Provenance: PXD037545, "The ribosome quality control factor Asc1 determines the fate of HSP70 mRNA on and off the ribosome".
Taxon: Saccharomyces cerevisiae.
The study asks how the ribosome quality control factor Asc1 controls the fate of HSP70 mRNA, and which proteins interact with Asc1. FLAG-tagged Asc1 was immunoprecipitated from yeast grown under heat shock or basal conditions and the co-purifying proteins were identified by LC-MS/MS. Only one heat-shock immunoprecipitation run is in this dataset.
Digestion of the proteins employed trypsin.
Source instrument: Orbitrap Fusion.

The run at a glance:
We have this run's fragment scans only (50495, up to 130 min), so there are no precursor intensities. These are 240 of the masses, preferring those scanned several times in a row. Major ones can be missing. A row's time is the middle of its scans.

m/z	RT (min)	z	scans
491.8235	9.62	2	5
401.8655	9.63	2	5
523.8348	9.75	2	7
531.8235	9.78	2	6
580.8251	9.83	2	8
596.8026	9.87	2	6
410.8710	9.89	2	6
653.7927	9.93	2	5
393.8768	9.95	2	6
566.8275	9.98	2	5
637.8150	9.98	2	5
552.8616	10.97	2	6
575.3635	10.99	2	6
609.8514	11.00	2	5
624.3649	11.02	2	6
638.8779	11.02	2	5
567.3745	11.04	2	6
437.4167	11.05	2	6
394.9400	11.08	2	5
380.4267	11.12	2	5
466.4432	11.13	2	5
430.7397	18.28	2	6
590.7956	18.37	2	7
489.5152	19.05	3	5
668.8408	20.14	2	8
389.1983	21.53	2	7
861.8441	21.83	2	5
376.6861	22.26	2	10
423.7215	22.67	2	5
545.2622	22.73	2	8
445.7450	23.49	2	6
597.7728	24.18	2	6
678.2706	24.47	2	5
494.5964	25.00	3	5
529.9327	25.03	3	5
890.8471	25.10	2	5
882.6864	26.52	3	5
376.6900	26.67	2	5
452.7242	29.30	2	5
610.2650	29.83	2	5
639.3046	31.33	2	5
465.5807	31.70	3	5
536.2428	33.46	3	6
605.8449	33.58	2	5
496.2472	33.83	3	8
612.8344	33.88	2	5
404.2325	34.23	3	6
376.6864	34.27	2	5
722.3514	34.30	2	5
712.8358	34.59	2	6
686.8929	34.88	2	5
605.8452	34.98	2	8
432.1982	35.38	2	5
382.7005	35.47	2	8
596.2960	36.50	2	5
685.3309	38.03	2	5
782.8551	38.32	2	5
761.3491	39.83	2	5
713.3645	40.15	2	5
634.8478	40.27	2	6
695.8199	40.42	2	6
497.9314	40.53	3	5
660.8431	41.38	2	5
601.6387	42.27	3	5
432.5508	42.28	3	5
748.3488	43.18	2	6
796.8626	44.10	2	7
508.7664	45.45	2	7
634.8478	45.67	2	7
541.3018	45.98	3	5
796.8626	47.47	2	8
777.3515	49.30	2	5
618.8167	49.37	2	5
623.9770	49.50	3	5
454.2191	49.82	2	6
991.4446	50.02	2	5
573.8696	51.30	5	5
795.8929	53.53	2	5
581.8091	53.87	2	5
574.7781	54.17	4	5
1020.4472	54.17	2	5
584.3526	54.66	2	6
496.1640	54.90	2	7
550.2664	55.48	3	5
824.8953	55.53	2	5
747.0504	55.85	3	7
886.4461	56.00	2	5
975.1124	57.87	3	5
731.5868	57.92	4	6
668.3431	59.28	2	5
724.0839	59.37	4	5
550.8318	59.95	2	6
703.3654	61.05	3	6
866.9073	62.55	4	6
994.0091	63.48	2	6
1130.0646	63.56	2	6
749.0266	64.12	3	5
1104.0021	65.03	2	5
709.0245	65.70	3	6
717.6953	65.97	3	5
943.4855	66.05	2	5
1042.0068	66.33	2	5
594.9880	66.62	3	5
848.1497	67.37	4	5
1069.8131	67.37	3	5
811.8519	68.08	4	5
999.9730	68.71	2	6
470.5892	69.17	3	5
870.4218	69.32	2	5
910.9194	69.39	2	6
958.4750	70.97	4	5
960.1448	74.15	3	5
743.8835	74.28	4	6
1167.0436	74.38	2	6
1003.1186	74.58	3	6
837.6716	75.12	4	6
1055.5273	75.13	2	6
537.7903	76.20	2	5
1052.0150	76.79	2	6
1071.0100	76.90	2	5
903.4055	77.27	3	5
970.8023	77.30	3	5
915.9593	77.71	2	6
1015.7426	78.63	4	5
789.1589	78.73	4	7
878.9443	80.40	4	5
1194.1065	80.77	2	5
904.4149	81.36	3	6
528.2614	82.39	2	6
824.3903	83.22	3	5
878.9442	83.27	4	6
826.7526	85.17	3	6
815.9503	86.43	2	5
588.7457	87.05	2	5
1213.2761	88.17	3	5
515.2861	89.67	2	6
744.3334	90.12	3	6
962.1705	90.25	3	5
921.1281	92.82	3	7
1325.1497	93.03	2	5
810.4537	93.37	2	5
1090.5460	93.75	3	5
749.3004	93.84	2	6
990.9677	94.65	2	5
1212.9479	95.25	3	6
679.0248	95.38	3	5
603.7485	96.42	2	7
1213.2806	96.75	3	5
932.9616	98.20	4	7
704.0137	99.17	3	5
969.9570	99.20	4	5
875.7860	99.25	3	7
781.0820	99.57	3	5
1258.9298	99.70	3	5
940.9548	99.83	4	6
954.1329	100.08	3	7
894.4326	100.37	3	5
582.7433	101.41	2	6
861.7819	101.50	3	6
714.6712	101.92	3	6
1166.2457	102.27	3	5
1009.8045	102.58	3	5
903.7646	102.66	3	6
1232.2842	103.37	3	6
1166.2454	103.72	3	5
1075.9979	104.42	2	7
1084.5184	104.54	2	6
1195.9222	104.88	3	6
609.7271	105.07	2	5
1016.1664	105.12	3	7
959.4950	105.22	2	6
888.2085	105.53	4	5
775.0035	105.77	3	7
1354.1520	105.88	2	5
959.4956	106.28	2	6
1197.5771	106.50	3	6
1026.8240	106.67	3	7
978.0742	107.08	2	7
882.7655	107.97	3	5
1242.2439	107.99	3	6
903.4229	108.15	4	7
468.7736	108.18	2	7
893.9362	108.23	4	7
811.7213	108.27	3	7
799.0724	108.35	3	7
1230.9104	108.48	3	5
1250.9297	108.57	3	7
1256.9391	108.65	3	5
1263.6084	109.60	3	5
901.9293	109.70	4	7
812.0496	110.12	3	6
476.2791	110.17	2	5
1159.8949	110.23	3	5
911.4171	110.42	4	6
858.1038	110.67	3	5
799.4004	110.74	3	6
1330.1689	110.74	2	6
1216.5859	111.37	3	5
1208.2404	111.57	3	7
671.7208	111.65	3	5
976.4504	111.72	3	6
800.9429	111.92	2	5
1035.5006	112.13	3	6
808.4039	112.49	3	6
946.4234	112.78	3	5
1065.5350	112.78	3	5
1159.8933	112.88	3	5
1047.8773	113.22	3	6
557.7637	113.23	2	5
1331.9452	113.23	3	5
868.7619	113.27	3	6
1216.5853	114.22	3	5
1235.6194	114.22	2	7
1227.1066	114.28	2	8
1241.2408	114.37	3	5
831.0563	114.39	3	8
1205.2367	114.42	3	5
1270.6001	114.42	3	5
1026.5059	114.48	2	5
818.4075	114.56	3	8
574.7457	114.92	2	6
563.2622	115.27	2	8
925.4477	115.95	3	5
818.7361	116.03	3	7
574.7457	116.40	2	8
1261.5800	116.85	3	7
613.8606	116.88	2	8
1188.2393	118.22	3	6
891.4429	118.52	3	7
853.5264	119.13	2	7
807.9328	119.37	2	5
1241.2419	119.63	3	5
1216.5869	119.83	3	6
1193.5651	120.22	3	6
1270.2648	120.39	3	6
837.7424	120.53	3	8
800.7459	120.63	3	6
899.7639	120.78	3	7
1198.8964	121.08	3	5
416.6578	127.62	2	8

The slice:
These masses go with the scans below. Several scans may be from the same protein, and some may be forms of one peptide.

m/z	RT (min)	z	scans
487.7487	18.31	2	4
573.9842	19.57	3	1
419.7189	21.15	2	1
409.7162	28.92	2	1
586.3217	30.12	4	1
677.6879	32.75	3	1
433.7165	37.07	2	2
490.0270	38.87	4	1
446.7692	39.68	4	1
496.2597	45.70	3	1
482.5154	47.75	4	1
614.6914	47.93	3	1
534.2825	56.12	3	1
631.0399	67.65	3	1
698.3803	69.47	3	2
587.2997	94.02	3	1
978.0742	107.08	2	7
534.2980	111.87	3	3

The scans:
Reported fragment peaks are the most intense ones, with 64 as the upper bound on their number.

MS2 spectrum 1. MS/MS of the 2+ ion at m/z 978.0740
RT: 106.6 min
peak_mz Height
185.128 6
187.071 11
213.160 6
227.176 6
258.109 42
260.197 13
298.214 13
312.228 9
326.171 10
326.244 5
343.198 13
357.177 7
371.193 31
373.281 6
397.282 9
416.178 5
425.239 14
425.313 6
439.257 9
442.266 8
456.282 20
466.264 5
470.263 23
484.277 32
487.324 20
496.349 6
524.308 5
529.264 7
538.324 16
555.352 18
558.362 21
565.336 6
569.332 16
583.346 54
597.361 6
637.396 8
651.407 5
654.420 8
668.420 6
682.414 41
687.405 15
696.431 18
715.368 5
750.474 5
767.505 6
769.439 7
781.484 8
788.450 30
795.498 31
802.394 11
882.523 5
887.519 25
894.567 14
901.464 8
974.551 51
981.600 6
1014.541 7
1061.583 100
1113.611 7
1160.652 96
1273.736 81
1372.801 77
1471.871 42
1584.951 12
Annotated peaks:
m/z 1061.583: y10
m/z 1160.652: y11
m/z 1273.736: y12
m/z 1372.801: y13
m/z 583.346: b6
m/z 974.551: y9
m/z 1471.871: y14
m/z 258.109: b3
m/z 682.414: b7
m/z 484.277: b5
m/z 795.498: b8
m/z 371.193: b4
m/z 788.450: y7
m/z 887.519: y8
m/z 558.362: y5
m/z 487.324: y4
m/z 456.282: a5
m/z 555.352: a6
m/z 687.405: y6
m/z 894.567: b9
m/z 260.197: y2
m/z 298.214: ALL internal
m/z 343.198: a4
m/z 1584.951: y15
m/z 187.071: b2
m/z 397.282: ALLV internal
m/z 312.228: LVV internal
m/z 654.420: a7
m/z 565.336: b6-H2O
m/z 227.176: LL internal
m/z 185.128: AL internal
m/z 425.313: LLVV internal
m/z 981.600: b10
m/z 373.281: y3
m/z 767.505: a8
m/z 213.160: LV internal
m/z 416.178: TEAN internal
m/z 466.264: b5-H2O
m/z 326.244: LLV internal
Sequences that fit:
  GEALLVVLVSSVTEANIIK, 0.99
From: Small ribosomal subunit protein eS12 (RPS12, P48589)

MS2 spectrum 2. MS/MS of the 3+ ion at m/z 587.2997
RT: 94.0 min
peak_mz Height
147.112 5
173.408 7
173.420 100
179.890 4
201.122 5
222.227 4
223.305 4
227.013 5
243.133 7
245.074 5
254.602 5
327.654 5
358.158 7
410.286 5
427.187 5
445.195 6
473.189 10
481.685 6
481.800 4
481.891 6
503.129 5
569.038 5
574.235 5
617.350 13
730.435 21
Annotated peaks:
m/z 730.435: y6
m/z 617.350: y5
m/z 473.189: b4
m/z 243.133: b2
m/z 358.158: b3
m/z 445.195: a4
m/z 147.112: y1
Sequences that fit:
  LEDDLESDLLEDIIK, 0.90
From: N-terminal acetyltransferase A complex catalytic subunit ARD1 (ARD1, P07347)

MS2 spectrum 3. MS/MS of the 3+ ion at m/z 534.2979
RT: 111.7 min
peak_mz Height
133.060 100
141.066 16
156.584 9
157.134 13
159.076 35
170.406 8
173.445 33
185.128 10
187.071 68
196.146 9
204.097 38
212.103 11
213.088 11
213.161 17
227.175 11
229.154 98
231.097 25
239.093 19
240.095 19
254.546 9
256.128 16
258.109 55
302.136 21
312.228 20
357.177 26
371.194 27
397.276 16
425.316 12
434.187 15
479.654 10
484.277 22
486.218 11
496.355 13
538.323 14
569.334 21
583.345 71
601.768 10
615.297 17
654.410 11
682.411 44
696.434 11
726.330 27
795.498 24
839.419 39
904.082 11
Compared with scan 1, the neutral mass is about 354.26 Da lighter. The peaks in common include scan 1's b2, b3, b4, b5, b6, b7 and b8. Moved by the same mass: that scan's y4 to 133.060 (y1 here), y5 to 204.097 (y2 here), y7 to 434.187 (y4 here).
Annotated peaks:
m/z 133.060: y1
m/z 583.345: b6
m/z 187.071: b2
m/z 258.109: b3
m/z 682.411: b7
m/z 204.097: y2
m/z 159.076: a2
m/z 371.194: b4
m/z 231.097: TE internal
m/z 795.498: b8
m/z 484.277: b5
m/z 302.136: TEA internal
m/z 312.228: LVV internal
m/z 240.095: b3-H2O
m/z 213.161: LV internal
m/z 434.187: y4
m/z 157.134: AL-CO internal
m/z 227.175: LL internal
m/z 213.088: TE-H2O internal
m/z 185.128: AL internal
Sequences that fit:
  GEALLVVLVSSVTEAN, 0.99
From: Small ribosomal subunit protein eS12 (RPS12, P48589)

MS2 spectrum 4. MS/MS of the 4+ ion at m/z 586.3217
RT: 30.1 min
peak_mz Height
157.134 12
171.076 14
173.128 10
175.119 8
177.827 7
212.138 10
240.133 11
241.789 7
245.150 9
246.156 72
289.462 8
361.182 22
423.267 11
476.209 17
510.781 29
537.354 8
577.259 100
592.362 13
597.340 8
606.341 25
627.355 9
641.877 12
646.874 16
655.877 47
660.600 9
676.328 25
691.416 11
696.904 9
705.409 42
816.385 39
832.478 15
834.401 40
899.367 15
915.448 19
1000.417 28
Annotated peaks:
m/z 577.259: y5
m/z 246.156: y2
m/z 655.877: b13²⁺
m/z 705.409: b14²⁺
m/z 834.401: y8
m/z 816.385: y8-H2O
m/z 676.328: y6
m/z 606.341: b12²⁺
m/z 361.182: y3
m/z 915.448: y9-H2O
m/z 476.209: y4
m/z 646.874: b13-H2O²⁺
m/z 157.134: a2
m/z 423.267: b4-H2O
m/z 212.138: b4-H2O²⁺
m/z 696.904: b14-NH3²⁺
m/z 627.355: b6
m/z 597.340: b12-H2O²⁺
m/z 175.119: y1
Sequences that fit:
  ALKQEGAANKTVVVVGTVTDDAR, 0.99
From: Large ribosomal subunit protein eL18B (RPL18B, P0CX50)

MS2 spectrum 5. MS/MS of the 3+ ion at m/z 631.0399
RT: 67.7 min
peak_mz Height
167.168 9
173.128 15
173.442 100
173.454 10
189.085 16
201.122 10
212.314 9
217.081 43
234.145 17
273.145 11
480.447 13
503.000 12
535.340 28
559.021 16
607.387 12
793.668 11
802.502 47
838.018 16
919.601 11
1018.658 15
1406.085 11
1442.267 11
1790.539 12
Annotated peaks:
m/z 802.502: y14²⁺
m/z 217.081: b2
m/z 234.145: y2
m/z 189.085: a2
m/z 838.018: y15²⁺
m/z 1018.658: y9
m/z 607.387: y5
m/z 919.601: y8
Sequences that fit:
  TDAPFNKVVLKALFLSK, 0.90
From: Large ribosomal subunit protein eL18B (RPL18B, P0CX50)

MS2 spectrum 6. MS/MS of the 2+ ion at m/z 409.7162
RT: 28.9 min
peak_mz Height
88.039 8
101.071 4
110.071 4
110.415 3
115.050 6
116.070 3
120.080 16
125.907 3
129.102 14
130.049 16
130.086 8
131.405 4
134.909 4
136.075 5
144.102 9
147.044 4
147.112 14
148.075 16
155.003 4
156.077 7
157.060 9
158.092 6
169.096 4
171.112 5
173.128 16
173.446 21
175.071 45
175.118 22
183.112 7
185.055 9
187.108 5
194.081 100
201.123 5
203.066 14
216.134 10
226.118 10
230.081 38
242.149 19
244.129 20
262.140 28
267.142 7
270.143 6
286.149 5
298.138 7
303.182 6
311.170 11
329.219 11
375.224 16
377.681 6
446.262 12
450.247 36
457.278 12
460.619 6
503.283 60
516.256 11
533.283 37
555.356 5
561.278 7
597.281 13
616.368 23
Annotated peaks:
m/z 503.283: y5
m/z 175.071: a2
m/z 262.140: y2
m/z 616.368: y6
m/z 244.129: y2-H2O
m/z 242.149: LGA internal
m/z 375.224: y3
m/z 129.102: y1-H2O
m/z 147.112: y1
m/z 203.066: b2
m/z 446.262: y4
m/z 185.055: b2-H2O
m/z 130.086: y1-NH3
m/z 88.039: a1
m/z 298.138: b3-H2O
Sequences that fit:
  DSLGALS(fo)K, 0.90
From: Elongation factor 3A (YEF3, P16521) (or a close relative)

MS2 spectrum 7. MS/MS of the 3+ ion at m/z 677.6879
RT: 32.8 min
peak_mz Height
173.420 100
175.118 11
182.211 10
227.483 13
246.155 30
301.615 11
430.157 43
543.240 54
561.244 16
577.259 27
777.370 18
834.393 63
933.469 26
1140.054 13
Annotated peaks:
m/z 834.393: y8
m/z 246.155: y2
m/z 577.259: y5
m/z 933.469: y9
m/z 777.370: y7
m/z 175.118: y1
Sequences that fit:
  QEGAANKTVVVVGTVTDDAR via the M+1 peak, 0.90
From: Large ribosomal subunit protein eL18B (RPL18B, P0CX50)

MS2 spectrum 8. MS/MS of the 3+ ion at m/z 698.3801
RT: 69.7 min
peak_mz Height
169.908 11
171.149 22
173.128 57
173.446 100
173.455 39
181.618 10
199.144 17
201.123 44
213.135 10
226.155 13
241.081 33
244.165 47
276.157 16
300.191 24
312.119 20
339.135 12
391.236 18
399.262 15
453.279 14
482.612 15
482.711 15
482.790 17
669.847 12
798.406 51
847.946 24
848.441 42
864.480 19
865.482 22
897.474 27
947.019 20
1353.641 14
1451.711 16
Annotated peaks:
m/z 173.128: a2
m/z 798.406: y14²⁺
m/z 244.165: y2
m/z 201.123: b2
m/z 848.441: y15²⁺ iso1
m/z 897.474: y16²⁺
m/z 300.191: b3
m/z 847.946: y15²⁺
m/z 171.149: VV-CO internal
m/z 947.019: y17²⁺
m/z 391.236: y3
m/z 199.144: VV internal
m/z 399.262: b4
m/z 226.155: y2-H2O
m/z 669.847: y11²⁺
Sequences that fit:
  TVVVVGTVTDDARIFEFPK, 0.90
From: Large ribosomal subunit protein eL18B (RPL18B, P0CX50)

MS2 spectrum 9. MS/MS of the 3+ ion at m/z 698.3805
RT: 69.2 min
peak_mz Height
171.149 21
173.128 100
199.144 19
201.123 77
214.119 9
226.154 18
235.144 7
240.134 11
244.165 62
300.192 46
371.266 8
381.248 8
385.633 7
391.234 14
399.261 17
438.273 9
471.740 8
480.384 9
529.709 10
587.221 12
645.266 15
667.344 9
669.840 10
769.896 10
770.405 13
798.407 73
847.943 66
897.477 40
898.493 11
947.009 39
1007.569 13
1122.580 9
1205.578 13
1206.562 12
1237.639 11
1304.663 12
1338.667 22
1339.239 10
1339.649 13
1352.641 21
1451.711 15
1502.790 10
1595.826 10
The same precursor as scan 8 and at about the same time. Recurring here: scan 8's b4, y2, y3, y11²⁺, y14²⁺, y15²⁺, y16²⁺ and y17²⁺.
Annotated peaks:
m/z 173.128: a2
m/z 201.123: b2
m/z 798.407: y14²⁺
m/z 847.943: y15²⁺
m/z 244.165: y2
m/z 300.192: b3
m/z 897.477: y16²⁺
m/z 947.009: y17²⁺
m/z 1338.667: y11
m/z 171.149: VV-CO internal
m/z 199.144: VV internal
m/z 226.154: y2-H2O
m/z 399.261: b4
m/z 391.234: y3
m/z 1007.569: y8
m/z 770.405: y13²⁺ iso1
m/z 669.840: y11²⁺
m/z 769.896: y13²⁺
m/z 667.344: y5
m/z 371.266: a4
m/z 381.248: b4-H2O
Sequences that fit:
  TVVVVGTVTDDARIFEFPK, 0.99
From: Large ribosomal subunit protein eL18B (RPL18B, P0CX50)

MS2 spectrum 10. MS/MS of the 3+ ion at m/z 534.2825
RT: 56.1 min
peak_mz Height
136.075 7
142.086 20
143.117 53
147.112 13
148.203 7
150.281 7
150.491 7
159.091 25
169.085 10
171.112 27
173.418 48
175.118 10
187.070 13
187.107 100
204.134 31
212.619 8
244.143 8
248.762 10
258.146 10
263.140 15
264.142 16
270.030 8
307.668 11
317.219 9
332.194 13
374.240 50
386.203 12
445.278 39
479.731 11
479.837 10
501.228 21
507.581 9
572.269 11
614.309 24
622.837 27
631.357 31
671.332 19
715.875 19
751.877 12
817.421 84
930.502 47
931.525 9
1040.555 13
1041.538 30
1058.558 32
Annotated peaks:
m/z 187.107: y2-NH3
m/z 817.421: y8
m/z 143.117: a2
m/z 374.240: y4
m/z 930.502: y9
m/z 445.278: y5
m/z 1058.558: y10
m/z 204.134: y2
m/z 631.357: y6
m/z 1041.538: y10-NH3
m/z 171.112: b2
m/z 622.837: y11²⁺
m/z 159.091: imm. W
m/z 614.309: b11²⁺
m/z 501.228: DAK(cm)Q internal
m/z 715.875: y13²⁺
m/z 671.332: b6
m/z 263.140: b5-H2O²⁺
m/z 1040.555: y10-H2O
m/z 187.070: AD internal
m/z 147.112: y1
m/z 386.203: AK(cm)Q internal
m/z 307.668: y6-NH3²⁺
m/z 258.146: a3
m/z 317.219: y3
Sequences that fit:
  VADAK(cm)QLGEWAGLGK, 0.75
From: Small ribosomal subunit protein eS12 (RPS12, P48589), if the peptide is right

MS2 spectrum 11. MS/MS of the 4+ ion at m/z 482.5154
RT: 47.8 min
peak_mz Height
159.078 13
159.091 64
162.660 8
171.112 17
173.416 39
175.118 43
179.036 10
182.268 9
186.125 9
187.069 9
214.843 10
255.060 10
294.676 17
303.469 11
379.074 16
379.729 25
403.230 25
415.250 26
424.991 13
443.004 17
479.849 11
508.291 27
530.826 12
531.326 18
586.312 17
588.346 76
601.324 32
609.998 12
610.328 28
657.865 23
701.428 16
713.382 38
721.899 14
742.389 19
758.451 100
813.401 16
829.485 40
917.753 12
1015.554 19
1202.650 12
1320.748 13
Annotated peaks:
m/z 758.451: y7
m/z 588.346: y5
m/z 159.091: imm. W
m/z 175.118: y1
m/z 829.485: y8
m/z 713.382: y13-NH3²⁺
m/z 601.324: y11²⁺
m/z 508.291: y9²⁺
m/z 415.250: y8²⁺
m/z 403.230: y3
m/z 379.729: y7²⁺
m/z 657.865: y12²⁺
m/z 1015.554: y9
m/z 531.326: y4
m/z 171.112: b2
m/z 586.312: y16³⁺
m/z 294.676: y5²⁺
m/z 701.428: y6
m/z 721.899: y13²⁺
m/z 159.078: AD-CO internal
m/z 609.998: y17³⁺
m/z 186.125: GK internal
m/z 187.069: AD internal
Sequences that fit:
  VADAKQLGEWAGLGKIDR, 0.99
From: Small ribosomal subunit protein eS12 (RPS12, P48589)

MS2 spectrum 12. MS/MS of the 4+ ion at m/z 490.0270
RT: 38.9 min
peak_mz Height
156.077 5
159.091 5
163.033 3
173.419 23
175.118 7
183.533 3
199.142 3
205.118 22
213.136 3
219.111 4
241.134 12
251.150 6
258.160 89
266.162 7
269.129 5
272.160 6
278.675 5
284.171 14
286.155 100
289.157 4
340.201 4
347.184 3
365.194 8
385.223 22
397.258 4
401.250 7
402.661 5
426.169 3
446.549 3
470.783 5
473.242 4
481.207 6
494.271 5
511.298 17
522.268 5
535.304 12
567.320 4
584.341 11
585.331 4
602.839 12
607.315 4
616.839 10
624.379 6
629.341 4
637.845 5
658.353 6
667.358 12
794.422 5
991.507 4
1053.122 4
Annotated peaks:
m/z 511.298: y4
m/z 284.171: y2
m/z 535.304: b10²⁺
m/z 667.358: b12²⁺
m/z 584.341: b6
m/z 616.839: b11²⁺
m/z 365.194: NLH internal
m/z 266.162: y2-H2O
m/z 624.379: y5
m/z 658.353: b12-H2O²⁺
m/z 637.845: y10²⁺
m/z 494.271: y4-NH3
m/z 794.422: y13²⁺
m/z 470.783: b9²⁺
m/z 629.341: y10-NH3²⁺
m/z 567.320: b6-NH3
m/z 397.258: y3
Sequences that fit:
  AGLKDVVTREYTINLHK, 0.99
From: Large ribosomal subunit protein eL31A (RPL31A, P0C2H8) (or a close relative)

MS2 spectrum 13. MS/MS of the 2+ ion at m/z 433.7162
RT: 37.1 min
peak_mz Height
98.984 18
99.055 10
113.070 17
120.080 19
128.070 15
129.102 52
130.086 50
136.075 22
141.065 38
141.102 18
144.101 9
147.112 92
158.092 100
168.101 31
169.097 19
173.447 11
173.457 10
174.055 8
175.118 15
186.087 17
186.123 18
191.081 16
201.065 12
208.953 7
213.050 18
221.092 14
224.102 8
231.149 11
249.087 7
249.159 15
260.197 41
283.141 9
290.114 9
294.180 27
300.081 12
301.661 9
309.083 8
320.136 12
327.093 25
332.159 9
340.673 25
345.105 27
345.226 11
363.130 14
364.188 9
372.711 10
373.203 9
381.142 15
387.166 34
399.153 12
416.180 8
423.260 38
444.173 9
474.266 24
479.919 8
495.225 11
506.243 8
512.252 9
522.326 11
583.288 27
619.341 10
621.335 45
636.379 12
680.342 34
Annotated peaks:
m/z 147.112: y1
m/z 129.102: y1-H2O
m/z 130.086: y1-NH3
m/z 260.197: y2
m/z 423.260: y3
m/z 345.105: b3
m/z 327.093: b3-H2O
m/z 136.075: imm. Y
m/z 213.050: b2-H2O
m/z 636.379: y5
m/z 522.326: y4
m/z 619.341: y5-NH3
m/z 444.173: b4
m/z 416.180: a4
Sequences that fit:
  (fo)-SDNVYLK, 0.85
  S(fo)DNVYLK, 0.05
Same sequence; the site is what is uncertain.
From: Large ribosomal subunit protein eL18B (RPL18B, P0CX50)

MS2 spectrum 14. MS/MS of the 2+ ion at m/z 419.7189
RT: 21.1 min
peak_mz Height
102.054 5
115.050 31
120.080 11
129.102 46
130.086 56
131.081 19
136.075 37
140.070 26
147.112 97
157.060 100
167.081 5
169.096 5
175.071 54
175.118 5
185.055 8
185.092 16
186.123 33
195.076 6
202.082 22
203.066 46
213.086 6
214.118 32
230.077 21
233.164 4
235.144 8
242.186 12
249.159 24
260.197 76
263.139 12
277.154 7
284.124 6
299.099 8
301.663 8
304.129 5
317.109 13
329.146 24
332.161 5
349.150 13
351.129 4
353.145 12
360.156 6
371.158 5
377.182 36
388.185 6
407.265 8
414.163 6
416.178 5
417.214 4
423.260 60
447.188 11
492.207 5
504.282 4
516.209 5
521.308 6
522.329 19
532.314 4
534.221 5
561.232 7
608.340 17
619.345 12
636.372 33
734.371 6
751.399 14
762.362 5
Against scan 13, this peptide measures about 27.99 Da lighter. Recurring here: that scan's y1, y2, y3, y4 and y5. Shifted by that mass: scan 13's b3 to 317.109, b4 to 416.178.
Annotated peaks:
m/z 147.112: y1
m/z 260.197: y2
m/z 423.260: y3
m/z 130.086: y1-NH3
m/z 175.071: a2
m/z 203.066: b2
m/z 129.102: y1-H2O
m/z 136.075: imm. Y
m/z 377.182: NVY internal
m/z 186.123: NV-CO internal
m/z 636.372: y5
m/z 214.118: NV internal
m/z 249.159: YL-CO internal
m/z 329.146: DNV internal
m/z 202.082: DN-CO internal
m/z 230.077: DN internal
m/z 522.329: y4
m/z 751.399: y6
m/z 317.109: b3
m/z 619.345: y5-NH3
m/z 242.186: y2-H2O
m/z 263.139: VY internal
m/z 235.144: VY-CO internal
m/z 299.099: b3-H2O
m/z 185.055: b2-H2O
m/z 277.154: YL internal
m/z 561.232: b5-H2O
m/z 734.371: y6-NH3
m/z 388.185: a4
m/z 416.178: b4
m/z 492.207: DNVY internal
Sequences that fit:
  SDNVYLK, 0.99
From: Large ribosomal subunit protein eL18B (RPL18B, P0CX50)

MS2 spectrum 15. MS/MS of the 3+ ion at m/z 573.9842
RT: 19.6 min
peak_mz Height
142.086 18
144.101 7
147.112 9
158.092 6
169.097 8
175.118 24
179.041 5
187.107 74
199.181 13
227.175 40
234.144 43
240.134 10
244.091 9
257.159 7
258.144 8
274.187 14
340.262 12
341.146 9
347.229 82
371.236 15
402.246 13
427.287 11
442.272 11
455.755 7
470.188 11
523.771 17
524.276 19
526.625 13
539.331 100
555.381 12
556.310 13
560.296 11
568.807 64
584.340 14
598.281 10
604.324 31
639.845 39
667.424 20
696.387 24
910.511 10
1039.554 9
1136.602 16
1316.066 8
Annotated peaks:
m/z 539.331: y5
m/z 568.807: y10²⁺
m/z 639.845: b12²⁺
m/z 604.324: y11²⁺
m/z 696.387: y13²⁺
m/z 175.118: y1
m/z 667.424: y6
m/z 1136.602: y10
m/z 371.236: y3
m/z 584.340: b6
m/z 274.187: y2
m/z 526.625: y14³⁺
m/z 560.296: y10-NH3²⁺
m/z 442.272: b4
m/z 470.188: PENE internal
m/z 240.134: AAP internal
m/z 910.511: y8
m/z 598.281: PENEK internal
m/z 244.091: EN internal
m/z 1039.554: y9
m/z 341.146: PEN internal
m/z 258.144: AK(cm) internal
m/z 169.097: AP internal
m/z 455.755: y8²⁺
m/z 257.159: b5²⁺
m/z 158.092: y1-NH3
Sequences that fit:
  AAK(cm)LAAPENEKPAPVR, 0.70
From: Small ribosomal subunit protein uS19 (RPS15, Q01855), if the peptide is right

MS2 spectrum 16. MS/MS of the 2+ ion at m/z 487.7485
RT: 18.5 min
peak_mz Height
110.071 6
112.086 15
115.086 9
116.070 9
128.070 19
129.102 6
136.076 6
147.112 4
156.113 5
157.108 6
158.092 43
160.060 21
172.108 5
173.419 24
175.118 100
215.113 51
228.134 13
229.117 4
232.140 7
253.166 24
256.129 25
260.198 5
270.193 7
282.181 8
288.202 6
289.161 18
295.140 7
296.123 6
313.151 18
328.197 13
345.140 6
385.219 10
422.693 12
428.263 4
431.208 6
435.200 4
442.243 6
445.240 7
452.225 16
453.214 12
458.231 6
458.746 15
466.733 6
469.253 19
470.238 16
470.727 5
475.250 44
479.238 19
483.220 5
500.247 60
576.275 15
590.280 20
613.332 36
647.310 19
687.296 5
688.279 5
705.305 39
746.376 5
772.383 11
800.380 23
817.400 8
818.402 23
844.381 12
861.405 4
Annotated peaks:
m/z 175.118: y1
m/z 158.092: y1-NH3
m/z 800.380: b8
m/z 647.310: y6
m/z 479.238: prec-NH3²⁺
m/z 289.161: y2
m/z 112.086: imm. R-NH3
m/z 576.275: y5
m/z 422.693: y8-NH3²⁺
m/z 844.381: y8-NH3
m/z 772.383: a8
m/z 431.208: y8²⁺
m/z 157.108: y1-H2O
m/z 746.376: y7
m/z 861.405: y8
m/z 229.117: b2
Sequences that fit:
  LS(fo)VATADNR, 0.85
  (fo)-LSVATADNR, 0.05
Same sequence; the site is what is uncertain.
From: Elongation factor 3A (YEF3, P16521)

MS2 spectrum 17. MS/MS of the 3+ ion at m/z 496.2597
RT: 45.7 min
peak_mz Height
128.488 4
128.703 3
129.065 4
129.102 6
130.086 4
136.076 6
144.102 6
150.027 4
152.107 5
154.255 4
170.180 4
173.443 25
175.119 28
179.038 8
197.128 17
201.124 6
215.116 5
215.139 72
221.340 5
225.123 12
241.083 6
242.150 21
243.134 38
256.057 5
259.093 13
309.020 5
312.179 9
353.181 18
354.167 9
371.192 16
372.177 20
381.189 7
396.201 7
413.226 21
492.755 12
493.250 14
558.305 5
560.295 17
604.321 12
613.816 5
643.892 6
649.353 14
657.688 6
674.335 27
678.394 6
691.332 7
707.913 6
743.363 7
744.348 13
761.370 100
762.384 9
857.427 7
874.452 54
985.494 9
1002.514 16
Annotated peaks:
m/z 761.370: y6
m/z 215.139: a2
m/z 874.452: y7
m/z 243.134: b2
m/z 175.119: y1
m/z 674.335: y5
m/z 242.150: LQ internal
m/z 413.226: y3
m/z 372.177: b3
m/z 353.181: ELQ-H2O internal
m/z 560.295: y4
m/z 1002.514: y8
m/z 371.192: ELQ internal
m/z 493.250: y8-NH3²⁺
m/z 259.093: EE internal
m/z 744.348: y6-NH3
m/z 225.123: b2-H2O
m/z 492.755: y8-H2O²⁺
m/z 354.167: b3-H2O
m/z 985.494: y8-NH3
m/z 312.179: y2
m/z 743.363: y6-H2O
m/z 857.427: y7-NH3
m/z 381.189: y6²⁺
m/z 396.201: y3-NH3
m/z 201.124: IS internal
m/z 241.083: EE-H2O internal
m/z 613.816: y10-H2O²⁺
m/z 558.305: y9²⁺
Sequences that fit:
  LEELQISNFTHR, 0.99
From: N-terminal acetyltransferase A complex catalytic subunit ARD1 (ARD1, P07347)

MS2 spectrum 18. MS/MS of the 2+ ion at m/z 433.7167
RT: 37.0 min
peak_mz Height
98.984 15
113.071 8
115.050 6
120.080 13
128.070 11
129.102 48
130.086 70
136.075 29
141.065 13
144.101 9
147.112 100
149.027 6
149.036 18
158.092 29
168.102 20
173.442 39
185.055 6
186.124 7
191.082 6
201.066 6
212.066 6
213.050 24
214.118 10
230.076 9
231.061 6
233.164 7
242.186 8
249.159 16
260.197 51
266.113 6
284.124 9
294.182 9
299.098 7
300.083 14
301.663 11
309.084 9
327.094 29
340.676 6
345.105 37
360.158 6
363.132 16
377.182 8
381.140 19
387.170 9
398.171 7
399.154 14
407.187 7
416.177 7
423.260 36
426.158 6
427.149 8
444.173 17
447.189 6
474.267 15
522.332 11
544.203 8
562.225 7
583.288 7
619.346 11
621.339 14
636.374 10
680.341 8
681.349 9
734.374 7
The same precursor as scan 13 and at about the same time. Recurring here: scan 13's b3, b4, y1, y2, y3, y4 and y5.
Annotated peaks:
m/z 147.112: y1
m/z 130.086: y1-NH3
m/z 260.197: y2
m/z 129.102: y1-H2O
m/z 345.105: b3
m/z 423.260: y3
m/z 327.094: b3-H2O
m/z 136.075: imm. Y
m/z 213.050: b2-H2O
m/z 444.173: b4
m/z 619.346: y5-NH3
m/z 522.332: y4
m/z 636.374: y5
m/z 214.118: NV internal
m/z 230.076: DN internal
m/z 377.182: NVY internal
m/z 242.186: y2-H2O
m/z 427.149: b4-NH3
m/z 416.177: a4
m/z 186.124: NV-CO internal
m/z 734.374: y6-NH3
m/z 231.061: b2
m/z 426.158: b4-H2O
Sequences that fit:
  (fo)-SDNVYLK, 0.85
  S(fo)DNVYLK, 0.05
Same sequence; the site is what is uncertain.
From: Large ribosomal subunit protein eL18B (RPL18B, P0CX50)

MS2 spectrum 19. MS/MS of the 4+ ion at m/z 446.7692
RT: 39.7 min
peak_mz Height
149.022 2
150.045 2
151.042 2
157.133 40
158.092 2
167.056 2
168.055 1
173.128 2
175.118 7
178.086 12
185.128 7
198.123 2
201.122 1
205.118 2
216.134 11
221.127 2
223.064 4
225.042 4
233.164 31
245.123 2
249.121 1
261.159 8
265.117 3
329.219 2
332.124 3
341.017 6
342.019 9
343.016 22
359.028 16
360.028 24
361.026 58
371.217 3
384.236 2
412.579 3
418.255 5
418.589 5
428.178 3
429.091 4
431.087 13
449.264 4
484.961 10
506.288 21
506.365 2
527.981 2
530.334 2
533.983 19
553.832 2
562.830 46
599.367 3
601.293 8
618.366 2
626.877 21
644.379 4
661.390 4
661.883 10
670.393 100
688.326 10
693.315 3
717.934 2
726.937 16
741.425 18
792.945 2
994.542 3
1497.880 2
Annotated peaks:
m/z 670.393: y12²⁺
m/z 562.830: y10²⁺
m/z 157.133: a2
m/z 233.164: LF-CO internal
m/z 626.877: y11²⁺
m/z 506.288: y9²⁺
m/z 533.983: y14³⁺
m/z 741.425: y7
m/z 726.937: y13²⁺
m/z 216.134: SK internal
m/z 484.961: y13³⁺
m/z 661.883: y12-NH3²⁺
m/z 261.159: LF internal
m/z 175.118: y1
m/z 185.128: b2
m/z 418.589: y11³⁺ iso1
m/z 418.255: y11³⁺
m/z 661.390: y12-H2O²⁺
m/z 449.264: y8²⁺
m/z 644.379: y6
m/z 371.217: y7²⁺
m/z 994.542: y9-NH3
m/z 329.219: LSK internal
m/z 384.236: INR internal
m/z 198.123: SK-H2O internal
m/z 245.123: y2-NH3
m/z 717.934: y13-H2O²⁺
m/z 158.092: y1-NH3
m/z 618.366: y11-NH3²⁺
m/z 173.128: LS-CO internal
m/z 201.122: LS internal
Sequences that fit:
  ALFLSKINRPPVSVSR, 0.99
From: Large ribosomal subunit protein eL18B (RPL18B, P0CX50)

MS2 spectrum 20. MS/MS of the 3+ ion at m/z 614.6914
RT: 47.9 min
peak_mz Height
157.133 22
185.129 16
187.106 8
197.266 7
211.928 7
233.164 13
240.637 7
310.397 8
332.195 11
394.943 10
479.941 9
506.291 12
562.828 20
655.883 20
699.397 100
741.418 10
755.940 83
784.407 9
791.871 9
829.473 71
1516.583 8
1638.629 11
Annotated peaks:
m/z 699.397: y12²⁺
m/z 755.940: y13²⁺
m/z 829.473: y14²⁺
m/z 157.133: a2
m/z 655.883: y11²⁺
m/z 562.828: y10²⁺
m/z 185.129: b2
m/z 506.291: y9²⁺
m/z 332.195: b3
m/z 741.418: y7
m/z 187.106: VS internal
Sequences that fit:
  ALFLSK(cm)INRPPVSVSR, 0.40
From: Large ribosomal subunit protein eL18B (RPL18B, P0CX50), if the peptide is right

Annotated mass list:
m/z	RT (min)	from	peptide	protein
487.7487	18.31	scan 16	LS(fo)VATADNR (site uncertain)	YEF3
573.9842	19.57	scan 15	AAK(cm)LAAPENEKPAPVR (uncertain)	RPS15, if the peptide is right
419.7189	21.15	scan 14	SDNVYLK	RPL18B
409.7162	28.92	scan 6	DSLGALS(fo)K	YEF3 (or a close relative)
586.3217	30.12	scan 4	ALKQEGAANKTVVVVGTVTDDAR	RPL18B
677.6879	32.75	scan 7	QEGAANKTVVVVGTVTDDAR via the M+1 peak	RPL18B
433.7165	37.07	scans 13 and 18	(fo)-SDNVYLK (site uncertain)	RPL18B
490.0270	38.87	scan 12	AGLKDVVTREYTINLHK	RPL31A (or a close relative)
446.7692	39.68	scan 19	ALFLSKINRPPVSVSR	RPL18B
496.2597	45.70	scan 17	LEELQISNFTHR	ARD1
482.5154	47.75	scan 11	VADAKQLGEWAGLGKIDR	RPS12
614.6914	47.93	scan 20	ALFLSK(cm)INRPPVSVSR (only a guess)	RPL18B, if the peptide is right
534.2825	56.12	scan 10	VADAK(cm)QLGEWAGLGK (uncertain)	RPS12, if the peptide is right
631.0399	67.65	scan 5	TDAPFNKVVLKALFLSK	RPL18B
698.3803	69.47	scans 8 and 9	TVVVVGTVTDDARIFEFPK	RPL18B
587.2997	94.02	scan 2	LEDDLESDLLEDIIK	ARD1
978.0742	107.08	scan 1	GEALLVVLVSSVTEANIIK	RPS12
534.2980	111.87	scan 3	GEALLVVLVSSVTEAN	RPS12

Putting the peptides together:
- Scans 1, 3 and 11: 3 peptides of Small ribosomal subunit protein eS12 (RPS12, P48589). These scans cover residues 55-73 and 91-108 of its 143 residues. Scan 10 may belong here too.
- Scans 2 and 17: 2 peptides of N-terminal acetyltransferase A complex catalytic subunit ARD1 (ARD1, P07347). These scans cover residues 196-207 and 216-230 of its 238 residues.
- Scans 4, 5, 7, 8, 9, 13, 14, 18 and 19: 6 peptides of Large ribosomal subunit protein eL18B (RPL18B, P0CX50). These scans cover residues 21-27, 40-66 and 70-98 of its 186 residues. Scan 20 may belong here too.
- Scans 6 and 16: 2 peptides of Elongation factor 3A (YEF3, P16521). These scans cover residues 18-26 and 930-937 of its 1044 residues. 1 of the peptides could also come from a close relative.